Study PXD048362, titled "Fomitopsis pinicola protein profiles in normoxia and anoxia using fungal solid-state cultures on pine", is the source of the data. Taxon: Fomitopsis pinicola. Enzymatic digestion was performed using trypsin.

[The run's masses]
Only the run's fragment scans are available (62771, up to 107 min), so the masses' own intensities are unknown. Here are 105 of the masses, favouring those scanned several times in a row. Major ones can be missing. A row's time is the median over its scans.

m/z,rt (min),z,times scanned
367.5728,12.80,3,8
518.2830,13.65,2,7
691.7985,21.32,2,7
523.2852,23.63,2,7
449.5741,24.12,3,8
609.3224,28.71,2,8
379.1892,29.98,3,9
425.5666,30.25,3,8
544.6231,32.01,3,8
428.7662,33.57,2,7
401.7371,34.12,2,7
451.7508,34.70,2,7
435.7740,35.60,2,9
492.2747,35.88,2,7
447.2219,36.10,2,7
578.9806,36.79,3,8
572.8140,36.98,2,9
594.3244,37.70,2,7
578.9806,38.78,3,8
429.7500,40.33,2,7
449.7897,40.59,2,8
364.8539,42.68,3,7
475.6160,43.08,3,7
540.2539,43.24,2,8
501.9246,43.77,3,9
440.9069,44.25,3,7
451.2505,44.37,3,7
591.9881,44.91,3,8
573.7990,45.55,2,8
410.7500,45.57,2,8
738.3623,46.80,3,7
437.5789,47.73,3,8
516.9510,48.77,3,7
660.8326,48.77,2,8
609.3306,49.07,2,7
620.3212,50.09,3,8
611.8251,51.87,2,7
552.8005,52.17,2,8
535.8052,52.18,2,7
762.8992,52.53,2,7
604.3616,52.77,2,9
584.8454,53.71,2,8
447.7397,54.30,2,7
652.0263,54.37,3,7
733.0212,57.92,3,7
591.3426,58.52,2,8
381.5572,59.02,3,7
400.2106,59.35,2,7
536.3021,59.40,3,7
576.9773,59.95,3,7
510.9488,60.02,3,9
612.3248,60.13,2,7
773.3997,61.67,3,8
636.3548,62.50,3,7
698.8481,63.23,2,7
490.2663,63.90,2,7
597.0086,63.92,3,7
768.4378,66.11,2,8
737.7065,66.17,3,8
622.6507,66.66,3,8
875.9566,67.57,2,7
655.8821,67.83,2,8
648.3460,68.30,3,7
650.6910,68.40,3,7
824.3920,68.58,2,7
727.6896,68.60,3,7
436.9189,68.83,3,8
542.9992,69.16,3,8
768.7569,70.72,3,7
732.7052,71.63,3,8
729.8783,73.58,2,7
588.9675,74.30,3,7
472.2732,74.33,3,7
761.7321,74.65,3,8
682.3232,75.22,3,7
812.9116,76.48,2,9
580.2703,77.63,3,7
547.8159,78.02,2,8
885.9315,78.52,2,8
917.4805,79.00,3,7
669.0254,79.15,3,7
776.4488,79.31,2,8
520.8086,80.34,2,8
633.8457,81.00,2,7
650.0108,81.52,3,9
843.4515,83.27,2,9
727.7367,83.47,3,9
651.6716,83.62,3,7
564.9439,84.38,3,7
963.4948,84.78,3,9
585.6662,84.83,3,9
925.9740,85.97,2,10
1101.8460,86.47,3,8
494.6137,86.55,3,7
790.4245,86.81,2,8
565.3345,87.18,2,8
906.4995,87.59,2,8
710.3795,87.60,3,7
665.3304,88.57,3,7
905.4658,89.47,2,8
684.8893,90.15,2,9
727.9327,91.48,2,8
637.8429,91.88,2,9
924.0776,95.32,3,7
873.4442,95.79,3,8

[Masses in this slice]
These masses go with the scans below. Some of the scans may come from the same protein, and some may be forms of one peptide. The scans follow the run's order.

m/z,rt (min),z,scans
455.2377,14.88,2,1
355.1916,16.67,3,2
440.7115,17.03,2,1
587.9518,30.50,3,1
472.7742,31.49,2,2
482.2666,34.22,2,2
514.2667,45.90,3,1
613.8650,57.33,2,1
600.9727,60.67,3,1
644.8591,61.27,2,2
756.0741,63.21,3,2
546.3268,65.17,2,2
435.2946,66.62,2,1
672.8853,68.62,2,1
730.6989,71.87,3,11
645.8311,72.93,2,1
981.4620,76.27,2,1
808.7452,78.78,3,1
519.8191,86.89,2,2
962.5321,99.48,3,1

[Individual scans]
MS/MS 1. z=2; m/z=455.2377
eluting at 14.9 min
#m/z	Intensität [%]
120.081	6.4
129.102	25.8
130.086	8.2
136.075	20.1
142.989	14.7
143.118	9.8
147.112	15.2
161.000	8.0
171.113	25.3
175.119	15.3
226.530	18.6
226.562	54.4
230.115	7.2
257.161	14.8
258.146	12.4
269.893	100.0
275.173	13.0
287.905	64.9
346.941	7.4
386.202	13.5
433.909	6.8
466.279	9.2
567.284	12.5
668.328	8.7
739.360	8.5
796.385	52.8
Fragment annotation:
147.112  y1
275.173  y2
567.284  y4
668.328  y5
739.360  y6
796.385  y7
171.113  b2
129.102  y1-H2O
130.086  y1-NH3
257.161  y2-H2O
258.146  y2-NH3
386.202  y3-H2O
143.118  a2
230.115  int. GAT
136.075  Y immonium
Best match: IGATYEQK
Reliability: confident
Runners-up: nothing close
Protein: Pentafunctional AROM polypeptide (FOMPIDRAFT_67286, S8DNY5, Fomitopsis schrenkii)

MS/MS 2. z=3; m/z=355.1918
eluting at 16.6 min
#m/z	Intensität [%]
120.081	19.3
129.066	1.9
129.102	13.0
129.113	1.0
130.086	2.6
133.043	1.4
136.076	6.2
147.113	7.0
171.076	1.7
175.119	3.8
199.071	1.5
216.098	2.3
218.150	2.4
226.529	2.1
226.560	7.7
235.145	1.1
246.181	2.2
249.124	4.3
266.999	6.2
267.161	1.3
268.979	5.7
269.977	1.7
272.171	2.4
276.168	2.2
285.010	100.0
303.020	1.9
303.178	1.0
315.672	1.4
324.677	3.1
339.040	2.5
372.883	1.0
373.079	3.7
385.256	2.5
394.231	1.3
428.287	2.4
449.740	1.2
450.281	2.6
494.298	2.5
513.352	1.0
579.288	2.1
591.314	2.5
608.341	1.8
Fragment annotation:
147.113  y1
218.150  y2
428.287  y4
394.231  y7++
129.102  y1-H2O
130.086  y1-NH3
449.740  y8-H2O++
249.124  a2
120.081  F immonium
133.043  C(cam) immonium
Best match: FEAC[Carbamidomethyl]KPIAK
Reliability: confident
Runners-up: nothing close
Protein: Uncharacterized protein (FOMPIDRAFT_1036173, S8E9S0, Fomitopsis schrenkii)

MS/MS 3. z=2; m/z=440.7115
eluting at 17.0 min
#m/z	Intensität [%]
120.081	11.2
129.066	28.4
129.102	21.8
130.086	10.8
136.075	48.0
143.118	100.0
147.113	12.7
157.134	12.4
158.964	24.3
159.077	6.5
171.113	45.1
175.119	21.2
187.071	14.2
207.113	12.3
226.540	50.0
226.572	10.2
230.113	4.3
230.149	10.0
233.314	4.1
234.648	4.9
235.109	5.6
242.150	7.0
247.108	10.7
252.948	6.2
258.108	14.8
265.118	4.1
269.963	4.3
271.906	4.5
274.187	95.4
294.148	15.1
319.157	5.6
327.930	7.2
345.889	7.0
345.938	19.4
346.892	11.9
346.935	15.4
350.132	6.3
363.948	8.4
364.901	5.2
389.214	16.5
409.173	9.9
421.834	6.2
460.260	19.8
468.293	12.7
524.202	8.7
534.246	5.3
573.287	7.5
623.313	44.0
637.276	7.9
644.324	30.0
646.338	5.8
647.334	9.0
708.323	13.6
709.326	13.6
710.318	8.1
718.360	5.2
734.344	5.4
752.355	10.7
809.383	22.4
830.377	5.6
Fragment annotation:
175.119  y1
274.187  y2
389.214  y3
623.313  y5
752.355  y6
809.383  y7
129.066  b2
258.108  b3
734.344  y6-H2O
230.113  a3
350.132  int. GEY
136.075  Y immonium
Best match: AGEYADVR
Reliability: confident
Runners-up: nothing close
Protein: Uncharacterized protein (FOMPIDRAFT_1047647, S8EH59, Fomitopsis schrenkii)

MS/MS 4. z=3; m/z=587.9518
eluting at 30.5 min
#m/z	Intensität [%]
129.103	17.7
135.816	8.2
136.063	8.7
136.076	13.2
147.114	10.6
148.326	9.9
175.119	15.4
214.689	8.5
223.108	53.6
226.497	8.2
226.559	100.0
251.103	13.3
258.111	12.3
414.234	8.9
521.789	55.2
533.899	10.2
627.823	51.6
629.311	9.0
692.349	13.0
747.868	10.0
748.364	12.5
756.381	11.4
Fragment annotation:
175.119  y1
521.789  y9++
627.823  y11++
692.349  y12++
756.381  y13++
251.103  b2
629.311  y5-NH3
747.868  y13-NH3++
223.108  a2
258.111  int. QE
136.076  Y immonium
748.364  y13-NH3++ M+1
Best match: SYQEPDSPLVERGER
Reliability: fairly confident
Runners-up: nothing close
Protein: Uncharacterized protein (FOMPIDRAFT_1036173, S8E9S0, Fomitopsis schrenkii)

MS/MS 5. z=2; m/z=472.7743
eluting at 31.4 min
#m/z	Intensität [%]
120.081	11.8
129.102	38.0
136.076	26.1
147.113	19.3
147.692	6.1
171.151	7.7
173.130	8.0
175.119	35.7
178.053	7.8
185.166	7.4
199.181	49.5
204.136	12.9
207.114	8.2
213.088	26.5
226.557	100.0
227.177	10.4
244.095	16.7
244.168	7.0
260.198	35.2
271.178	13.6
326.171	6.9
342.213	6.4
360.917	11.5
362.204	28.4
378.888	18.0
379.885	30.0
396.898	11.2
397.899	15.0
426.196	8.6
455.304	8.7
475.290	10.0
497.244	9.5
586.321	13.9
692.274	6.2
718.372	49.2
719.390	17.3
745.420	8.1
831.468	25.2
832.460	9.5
Fragment annotation:
147.113  y1
204.136  y2
362.204  y4
475.290  y5
718.372  y7
831.468  y8
227.177  b2
129.102  y1-H2O
586.321  y6-NH3
199.181  a2
Best match: ILDQISAGK
Reliability: confident
Runners-up: nothing close
Protein: Uncharacterized protein (FOMPIDRAFT_1126211, S8FAD6, Fomitopsis schrenkii)

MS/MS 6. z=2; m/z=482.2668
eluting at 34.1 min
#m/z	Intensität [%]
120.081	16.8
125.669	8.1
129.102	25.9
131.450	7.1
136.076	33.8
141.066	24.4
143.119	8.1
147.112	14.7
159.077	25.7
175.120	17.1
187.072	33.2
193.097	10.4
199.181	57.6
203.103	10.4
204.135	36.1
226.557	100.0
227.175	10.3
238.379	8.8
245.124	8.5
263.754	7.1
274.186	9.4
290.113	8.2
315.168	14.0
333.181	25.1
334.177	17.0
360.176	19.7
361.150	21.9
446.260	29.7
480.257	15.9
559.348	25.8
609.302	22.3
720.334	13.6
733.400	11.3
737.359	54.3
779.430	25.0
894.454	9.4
Fragment annotation:
175.120  y1
480.257  y4
609.302  y5
737.359  y6
227.175  b2
245.124  y2-NH3
720.334  y6-NH3
360.176  y6-H2O++
199.181  a2
120.081  F immonium
Best match: LIQEFASR
Reliability: confident
Runners-up: nothing close
Protein: Pentafunctional AROM polypeptide (FOMPIDRAFT_67286, S8DNY5, Fomitopsis schrenkii)
Likely also present: ADGYILEGK, 2+, precursor 483.25. Ions: y1 147.112, b2 187.072, y2 204.135, y4 446.260, y5 559.348, y7 779.430, y8 894.454

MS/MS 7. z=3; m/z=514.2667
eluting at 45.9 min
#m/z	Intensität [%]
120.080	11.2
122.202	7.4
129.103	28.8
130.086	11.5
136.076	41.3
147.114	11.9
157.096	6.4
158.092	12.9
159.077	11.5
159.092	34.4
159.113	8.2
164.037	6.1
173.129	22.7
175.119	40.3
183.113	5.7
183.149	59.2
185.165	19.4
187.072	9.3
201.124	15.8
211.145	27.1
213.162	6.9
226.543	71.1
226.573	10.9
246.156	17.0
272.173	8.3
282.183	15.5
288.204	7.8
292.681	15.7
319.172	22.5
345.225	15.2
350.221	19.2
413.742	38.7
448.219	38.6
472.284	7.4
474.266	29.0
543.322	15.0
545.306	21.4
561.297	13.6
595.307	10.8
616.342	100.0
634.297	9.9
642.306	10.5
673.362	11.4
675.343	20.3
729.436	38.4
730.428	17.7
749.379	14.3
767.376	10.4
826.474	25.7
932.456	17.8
Fragment annotation:
175.119  y1
319.172  y3
448.219  y4
561.297  y5
675.343  y6
201.124  b2
595.307  b5
767.376  b7
158.092  y1-NH3
183.113  b2-H2O
749.379  b7-H2O
173.129  a2
159.092  W immonium
Best match: SLWHATAVNIESGR
Reliability: confident
Runners-up: nothing close
Protein: Uncharacterized protein (FOMPIDRAFT_1047647, S8EH59, Fomitopsis schrenkii)

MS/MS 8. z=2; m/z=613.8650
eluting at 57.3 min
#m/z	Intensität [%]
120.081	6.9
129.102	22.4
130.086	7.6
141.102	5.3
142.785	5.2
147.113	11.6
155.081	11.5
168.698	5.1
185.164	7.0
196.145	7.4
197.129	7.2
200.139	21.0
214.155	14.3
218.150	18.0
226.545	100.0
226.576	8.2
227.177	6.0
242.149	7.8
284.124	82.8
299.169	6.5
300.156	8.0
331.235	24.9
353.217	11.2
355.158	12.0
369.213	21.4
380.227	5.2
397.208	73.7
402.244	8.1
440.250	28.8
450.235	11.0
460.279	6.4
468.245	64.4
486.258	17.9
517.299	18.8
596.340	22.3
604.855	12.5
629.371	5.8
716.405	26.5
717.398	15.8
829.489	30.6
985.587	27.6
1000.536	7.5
Fragment annotation:
402.244  y4
629.371  y6
716.405  y7
829.489  y8
985.587  y10
242.149  b2
299.169  b3
380.227  b4-H2O
214.155  a2
604.855  precursor-H2O++
Best match: QLGVLSQVAVGR
Reliability: confident
Runners-up: nothing close
Protein: Pentafunctional AROM polypeptide (FOMPIDRAFT_67286, S8DNY5, Fomitopsis schrenkii)

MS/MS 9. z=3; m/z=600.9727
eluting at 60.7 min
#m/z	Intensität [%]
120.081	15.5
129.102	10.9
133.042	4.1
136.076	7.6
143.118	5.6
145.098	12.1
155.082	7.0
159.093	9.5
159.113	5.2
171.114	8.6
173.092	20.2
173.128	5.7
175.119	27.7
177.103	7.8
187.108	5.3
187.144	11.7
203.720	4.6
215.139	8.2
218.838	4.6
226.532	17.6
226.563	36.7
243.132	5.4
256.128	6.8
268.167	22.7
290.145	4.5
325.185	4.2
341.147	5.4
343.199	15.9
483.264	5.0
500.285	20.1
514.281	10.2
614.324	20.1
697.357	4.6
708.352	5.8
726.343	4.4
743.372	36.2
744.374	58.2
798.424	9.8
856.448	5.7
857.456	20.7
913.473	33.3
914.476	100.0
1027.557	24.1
Fragment annotation: none made
Best match: not identified
Part of the spectrum fits: ATLGIENPLDR, 2+, precursor 599.82. Ions: b2 173.092, y1 175.119, y2 290.145, b4 343.199, y4 500.285, y5 614.324, y6 743.372, y7 856.448, y8 913.473

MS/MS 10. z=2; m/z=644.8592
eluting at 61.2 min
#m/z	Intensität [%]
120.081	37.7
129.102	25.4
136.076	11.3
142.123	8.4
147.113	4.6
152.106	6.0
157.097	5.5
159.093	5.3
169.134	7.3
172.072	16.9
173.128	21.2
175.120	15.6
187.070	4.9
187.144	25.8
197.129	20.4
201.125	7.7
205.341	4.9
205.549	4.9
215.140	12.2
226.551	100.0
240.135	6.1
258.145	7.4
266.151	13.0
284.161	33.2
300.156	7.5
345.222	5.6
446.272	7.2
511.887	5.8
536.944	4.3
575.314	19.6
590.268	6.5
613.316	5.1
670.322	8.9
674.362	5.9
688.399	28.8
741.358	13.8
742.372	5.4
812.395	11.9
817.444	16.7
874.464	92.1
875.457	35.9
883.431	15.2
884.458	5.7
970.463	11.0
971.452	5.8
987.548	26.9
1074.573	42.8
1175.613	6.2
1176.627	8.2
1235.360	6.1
Fragment annotation:
175.120  y1
817.444  y7
874.464  y8
987.548  y9
1074.573  y10
1175.613  y11
215.140  b2
197.129  b2-H2O
284.161  b3-H2O
187.144  a2
240.135  int. SLG-H2O
258.145  int. SLG
Best match: LTSLGDIETAIR
Reliability: confident
Runners-up: nothing close
Protein: Uncharacterized protein (FOMPIDRAFT_1126211, S8FAD6, Fomitopsis schrenkii)
Likely also present: GNFSAAAGFGFDK, 2+, precursor 644.80. Ions: y1 147.113, b2 172.072, y6 670.322, y7 741.358, y8 812.395, y9 883.431, y10 970.463

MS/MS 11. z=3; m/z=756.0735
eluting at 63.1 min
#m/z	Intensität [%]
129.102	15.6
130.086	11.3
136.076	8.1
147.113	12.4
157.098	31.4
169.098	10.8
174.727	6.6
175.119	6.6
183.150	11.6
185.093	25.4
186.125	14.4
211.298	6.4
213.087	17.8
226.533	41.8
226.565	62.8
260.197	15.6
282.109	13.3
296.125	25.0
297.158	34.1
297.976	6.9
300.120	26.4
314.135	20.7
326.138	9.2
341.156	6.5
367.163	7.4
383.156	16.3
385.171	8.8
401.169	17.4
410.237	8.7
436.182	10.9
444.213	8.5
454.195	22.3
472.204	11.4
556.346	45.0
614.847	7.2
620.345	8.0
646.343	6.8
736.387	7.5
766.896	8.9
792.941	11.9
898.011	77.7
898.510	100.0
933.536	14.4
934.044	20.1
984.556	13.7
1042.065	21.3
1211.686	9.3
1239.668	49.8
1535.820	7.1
Fragment annotation:
147.113  y1
260.197  y2
556.346  y5
792.941  y14++
898.011  y16++
933.536  y17++
185.093  b2
300.120  b3
401.169  b4
472.204  b5
129.102  y1-H2O
130.086  y1-NH3
282.109  b3-H2O
383.156  b4-H2O
454.195  b5-H2O
157.098  a2
444.213  a5
296.125  int. PDT-H2O
297.158  int. PAQ
314.135  int. PDT
385.171  int. PDTA
410.237  int. IPAQ
136.076  Y immonium
898.510  y16++ M+1
934.044  y17++ M+1
Best match: SPDTAPLIYRPEGEAIPAQLK
Reliability: fairly confident
Runners-up: nothing close
Protein: Uncharacterized protein (FOMPIDRAFT_1047647, S8EH59, Fomitopsis schrenkii)

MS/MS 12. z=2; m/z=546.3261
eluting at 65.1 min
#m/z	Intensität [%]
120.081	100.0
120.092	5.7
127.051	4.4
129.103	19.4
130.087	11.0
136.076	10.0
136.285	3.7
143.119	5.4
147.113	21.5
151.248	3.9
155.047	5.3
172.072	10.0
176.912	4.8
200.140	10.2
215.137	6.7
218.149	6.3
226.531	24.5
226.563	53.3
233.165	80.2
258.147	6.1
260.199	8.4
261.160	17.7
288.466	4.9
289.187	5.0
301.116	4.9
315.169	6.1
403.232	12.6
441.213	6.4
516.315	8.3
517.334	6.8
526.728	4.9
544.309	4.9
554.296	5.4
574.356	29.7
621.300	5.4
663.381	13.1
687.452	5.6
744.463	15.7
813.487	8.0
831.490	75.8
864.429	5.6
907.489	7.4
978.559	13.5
Fragment annotation:
147.113  y1
260.199  y2
517.334  y5
574.356  y6
744.463  y8
831.490  y9
978.559  y10
261.160  b2
129.103  y1-H2O
130.087  y1-NH3
813.487  y9-H2O
233.165  a2
258.147  int. SGI
120.081  F immonium
Best match: LFSGIGGSIIK
Reliability: confident
Runners-up: nothing close
Protein: Uncharacterized protein (FOMPIDRAFT_1047647, S8EH59, Fomitopsis schrenkii)

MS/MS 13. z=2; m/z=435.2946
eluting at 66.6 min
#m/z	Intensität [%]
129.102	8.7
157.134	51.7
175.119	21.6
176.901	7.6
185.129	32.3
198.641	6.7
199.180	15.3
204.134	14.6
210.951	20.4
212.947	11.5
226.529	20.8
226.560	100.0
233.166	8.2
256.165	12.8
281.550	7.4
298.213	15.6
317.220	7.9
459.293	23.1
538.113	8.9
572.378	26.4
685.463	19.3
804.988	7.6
Fragment annotation:
204.134  y2
317.220  y3
459.293  y5
572.378  y6
685.463  y7
185.129  b2
298.213  b3
129.102  y1-H2O
157.134  a2
256.165  int. LAA
Best match: ALLLAALGK
Reliability: confident
Runners-up: nothing close
Protein: Pentafunctional AROM polypeptide (FOMPIDRAFT_67286, S8DNY5, Fomitopsis schrenkii)

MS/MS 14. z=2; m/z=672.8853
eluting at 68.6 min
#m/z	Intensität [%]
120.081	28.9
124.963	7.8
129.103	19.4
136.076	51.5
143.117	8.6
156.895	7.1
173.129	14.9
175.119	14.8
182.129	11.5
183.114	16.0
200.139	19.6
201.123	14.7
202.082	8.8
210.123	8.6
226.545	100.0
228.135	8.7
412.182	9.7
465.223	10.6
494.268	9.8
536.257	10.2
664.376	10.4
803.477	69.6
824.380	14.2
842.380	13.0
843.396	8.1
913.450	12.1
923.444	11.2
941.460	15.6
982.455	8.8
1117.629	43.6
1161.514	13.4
Fragment annotation:
175.119  y1
494.268  y4
803.477  y7
1117.629  y10
228.135  b2
210.123  b2-H2O
412.182  b4-NH3
200.139  a2
664.376  precursor-NH3++
120.081  F immonium
Best match: QVSNLPIVFTAR
Reliability: fairly confident
Runners-up: nothing close
Protein: Pentafunctional AROM polypeptide (FOMPIDRAFT_67286, S8DNY5, Fomitopsis schrenkii)

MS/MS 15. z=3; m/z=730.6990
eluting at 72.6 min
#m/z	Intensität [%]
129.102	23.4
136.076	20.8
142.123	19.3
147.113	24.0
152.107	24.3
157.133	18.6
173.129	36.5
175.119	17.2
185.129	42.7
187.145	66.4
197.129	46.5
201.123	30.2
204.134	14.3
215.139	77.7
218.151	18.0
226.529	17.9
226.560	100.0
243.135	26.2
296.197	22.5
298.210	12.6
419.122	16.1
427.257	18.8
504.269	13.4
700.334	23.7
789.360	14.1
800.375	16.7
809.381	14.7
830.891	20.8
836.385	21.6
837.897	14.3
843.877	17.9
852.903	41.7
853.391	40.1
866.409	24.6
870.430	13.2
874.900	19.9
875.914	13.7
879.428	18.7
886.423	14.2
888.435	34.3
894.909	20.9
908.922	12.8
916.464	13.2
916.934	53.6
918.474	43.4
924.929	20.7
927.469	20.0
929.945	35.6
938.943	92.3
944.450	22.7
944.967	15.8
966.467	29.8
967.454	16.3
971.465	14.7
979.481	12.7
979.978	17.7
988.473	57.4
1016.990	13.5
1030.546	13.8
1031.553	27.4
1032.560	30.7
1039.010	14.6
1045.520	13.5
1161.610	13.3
Fragment annotation: none made
Best match: not identified

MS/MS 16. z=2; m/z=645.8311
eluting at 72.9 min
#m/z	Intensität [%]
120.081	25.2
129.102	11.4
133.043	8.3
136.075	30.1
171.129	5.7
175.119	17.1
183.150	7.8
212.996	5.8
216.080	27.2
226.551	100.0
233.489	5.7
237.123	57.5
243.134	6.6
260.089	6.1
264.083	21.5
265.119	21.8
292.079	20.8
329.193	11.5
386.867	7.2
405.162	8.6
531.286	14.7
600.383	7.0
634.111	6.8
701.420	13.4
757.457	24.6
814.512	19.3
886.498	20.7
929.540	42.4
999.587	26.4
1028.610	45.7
Fragment annotation:
175.119  y1
329.193  y3
531.286  y5
757.457  y7
886.498  y8
999.587  y9
292.079  b2
405.162  b3
133.043  a1
264.083  a2
Best match: C[Carbamidomethyl]MLELLTTPGR
Reliability: confident
Runners-up: nothing close
Protein: Uncharacterized protein (FOMPIDRAFT_1126211, S8FAD6, Fomitopsis schrenkii)

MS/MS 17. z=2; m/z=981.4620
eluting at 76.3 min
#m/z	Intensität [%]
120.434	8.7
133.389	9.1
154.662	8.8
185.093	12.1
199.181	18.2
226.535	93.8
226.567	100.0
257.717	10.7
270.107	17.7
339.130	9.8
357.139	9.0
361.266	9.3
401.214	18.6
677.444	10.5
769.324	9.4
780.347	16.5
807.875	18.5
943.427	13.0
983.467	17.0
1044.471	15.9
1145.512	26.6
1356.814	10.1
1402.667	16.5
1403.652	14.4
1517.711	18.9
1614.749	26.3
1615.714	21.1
Fragment annotation:
401.214  y3
780.347  y6
943.427  y7
1044.471  y8
1145.512  y9
1402.667  y12
1517.711  y13
1614.749  y14
807.875  y14++
Best match: FSLPDGSLTTYDTYPER
Reliability: fairly confident
Runners-up: nothing close
Protein: Uncharacterized protein (DAEQUDRAFT_743914, A0A165SLQ8, Daedalea quercina)

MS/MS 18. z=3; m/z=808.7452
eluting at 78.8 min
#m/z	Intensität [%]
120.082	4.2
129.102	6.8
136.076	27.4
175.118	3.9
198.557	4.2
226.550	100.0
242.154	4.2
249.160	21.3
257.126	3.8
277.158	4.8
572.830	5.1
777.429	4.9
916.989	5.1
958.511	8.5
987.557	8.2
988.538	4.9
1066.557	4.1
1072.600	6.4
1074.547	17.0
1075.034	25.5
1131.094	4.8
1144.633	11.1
Fragment annotation:
175.118  y1
777.429  y6
987.557  y8
916.989  y16++
1074.547  y19++
1131.094  y20++
277.158  b2
249.160  a2
120.082  F immonium
136.076  Y immonium
Best match: YLGEETARPAYGEPIIDVFQR
Reliability: fairly confident
Runners-up: nothing close
Protein: Pentafunctional AROM polypeptide (FOMPIDRAFT_67286, S8DNY5, Fomitopsis schrenkii)

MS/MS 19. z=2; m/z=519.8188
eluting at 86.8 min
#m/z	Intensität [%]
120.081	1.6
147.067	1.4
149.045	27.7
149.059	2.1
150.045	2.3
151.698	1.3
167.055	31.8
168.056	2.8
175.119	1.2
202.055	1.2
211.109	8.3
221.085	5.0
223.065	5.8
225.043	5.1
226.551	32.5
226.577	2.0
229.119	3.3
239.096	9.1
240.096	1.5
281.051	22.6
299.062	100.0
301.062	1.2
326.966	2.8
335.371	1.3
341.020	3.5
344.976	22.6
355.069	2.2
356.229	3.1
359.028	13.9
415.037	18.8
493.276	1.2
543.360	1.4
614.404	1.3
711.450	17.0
Fragment annotation:
175.119  y1
543.360  y5
614.404  y6
711.450  y7
356.229  y7++
229.119  b2
211.109  b2-H2O
Best match: [Acetyl]-SVVPAALALR
Reliability: fairly confident
Runners-up: nothing close
Protein: Uncharacterized protein (FOMPIDRAFT_1047647, S8EH59, Fomitopsis schrenkii)

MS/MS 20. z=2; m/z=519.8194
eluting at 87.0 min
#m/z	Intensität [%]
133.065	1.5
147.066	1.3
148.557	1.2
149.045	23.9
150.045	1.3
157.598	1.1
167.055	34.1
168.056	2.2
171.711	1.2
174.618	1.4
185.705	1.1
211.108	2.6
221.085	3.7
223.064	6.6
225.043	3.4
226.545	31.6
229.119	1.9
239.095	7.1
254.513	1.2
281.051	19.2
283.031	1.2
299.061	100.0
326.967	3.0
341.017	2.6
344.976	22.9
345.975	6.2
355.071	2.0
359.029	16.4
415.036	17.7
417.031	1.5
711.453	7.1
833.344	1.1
Fragment annotation:
711.453  y7
229.119  b2
211.108  b2-H2O
Best match: [Acetyl]-SVVPAALALR
Reliability: tentative
Runners-up: nothing close
Protein: Uncharacterized protein (FOMPIDRAFT_1047647, S8EH59, Fomitopsis schrenkii), if the peptide is right

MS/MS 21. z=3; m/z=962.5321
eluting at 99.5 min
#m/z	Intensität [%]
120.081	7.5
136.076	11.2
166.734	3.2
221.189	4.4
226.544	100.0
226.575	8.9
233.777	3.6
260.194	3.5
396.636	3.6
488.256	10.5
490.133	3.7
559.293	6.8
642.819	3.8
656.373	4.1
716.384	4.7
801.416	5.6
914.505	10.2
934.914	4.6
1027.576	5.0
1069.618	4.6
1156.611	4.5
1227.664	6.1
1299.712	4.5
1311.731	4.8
Fragment annotation:
488.256  y5
559.293  y6
801.416  y8
914.505  y9
1027.576  y10
1156.611  y11
1227.664  y12
1069.618  b12
1311.731  b14
136.076  Y immonium
Best match: VGAGAPVYLAAVLEYLAAEILELAGNAAR
Reliability: fairly confident
Runners-up: nothing close
Protein: Histone H2A (FOMPIDRAFT_1030002, S8E9L3, Fomitopsis schrenkii)

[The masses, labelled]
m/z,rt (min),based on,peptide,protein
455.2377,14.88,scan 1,IGATYEQK,Pentafunctional AROM polypeptide (S8DNY5)
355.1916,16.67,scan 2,FEAC[Carbamidomethyl]KPIAK,Uncharacterized protein (S8E9S0)
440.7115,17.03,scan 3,AGEYADVR,Uncharacterized protein (S8EH59)
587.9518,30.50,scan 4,SYQEPDSPLVERGER,Uncharacterized protein (S8E9S0)
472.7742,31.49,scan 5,ILDQISAGK,Uncharacterized protein (S8FAD6)
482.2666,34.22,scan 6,LIQEFASR,Pentafunctional AROM polypeptide (S8DNY5)
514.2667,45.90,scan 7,SLWHATAVNIESGR,Uncharacterized protein (S8EH59)
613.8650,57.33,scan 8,QLGVLSQVAVGR,Pentafunctional AROM polypeptide (S8DNY5)
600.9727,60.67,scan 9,unassigned,-
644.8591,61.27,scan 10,LTSLGDIETAIR,Uncharacterized protein (S8FAD6)
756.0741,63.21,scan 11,SPDTAPLIYRPEGEAIPAQLK,Uncharacterized protein (S8EH59)
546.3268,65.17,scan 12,LFSGIGGSIIK,Uncharacterized protein (S8EH59)
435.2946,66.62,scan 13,ALLLAALGK,Pentafunctional AROM polypeptide (S8DNY5)
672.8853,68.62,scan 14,QVSNLPIVFTAR,Pentafunctional AROM polypeptide (S8DNY5)
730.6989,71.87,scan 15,unassigned,-
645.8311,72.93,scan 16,C[Carbamidomethyl]MLELLTTPGR,Uncharacterized protein (S8FAD6)
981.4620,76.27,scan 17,FSLPDGSLTTYDTYPER,Uncharacterized protein (A0A165SLQ8)
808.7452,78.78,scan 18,YLGEETARPAYGEPIIDVFQR,Pentafunctional AROM polypeptide (S8DNY5)
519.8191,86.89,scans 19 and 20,[Acetyl]-SVVPAALALR,Uncharacterized protein (S8EH59)
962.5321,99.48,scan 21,VGAGAPVYLAAVLEYLAAEILELAGNAAR,Histone H2A (S8E9L3)

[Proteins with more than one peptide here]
- Scans 1, 6, 8, 13, 14 and 18: 6 peptides of Pentafunctional AROM polypeptide (FOMPIDRAFT_67286, S8DNY5, Fomitopsis schrenkii). These scans cover residues 305-316, 372-379, 422-430, 997-1017, 1150-1161 and 1202-1209 of its 1619 residues.
- Scans 2 and 4: 2 peptides of Uncharacterized protein (FOMPIDRAFT_1036173, S8E9S0, Fomitopsis schrenkii). These scans cover residues 177-185 and 315-329 of its 341 residues.
- Scans 3, 7, 11, 12 and 19: 5 peptides of Uncharacterized protein (FOMPIDRAFT_1047647, S8EH59, Fomitopsis schrenkii). These scans cover residues 2-25, 197-228 and 574-581 of its 739 residues. Scan 20 may belong here too.
- Scans 5, 10 and 16: 3 peptides of Uncharacterized protein (FOMPIDRAFT_1126211, S8FAD6, Fomitopsis schrenkii). These scans cover residues 194-204, 349-360 and 468-476 of its 528 residues.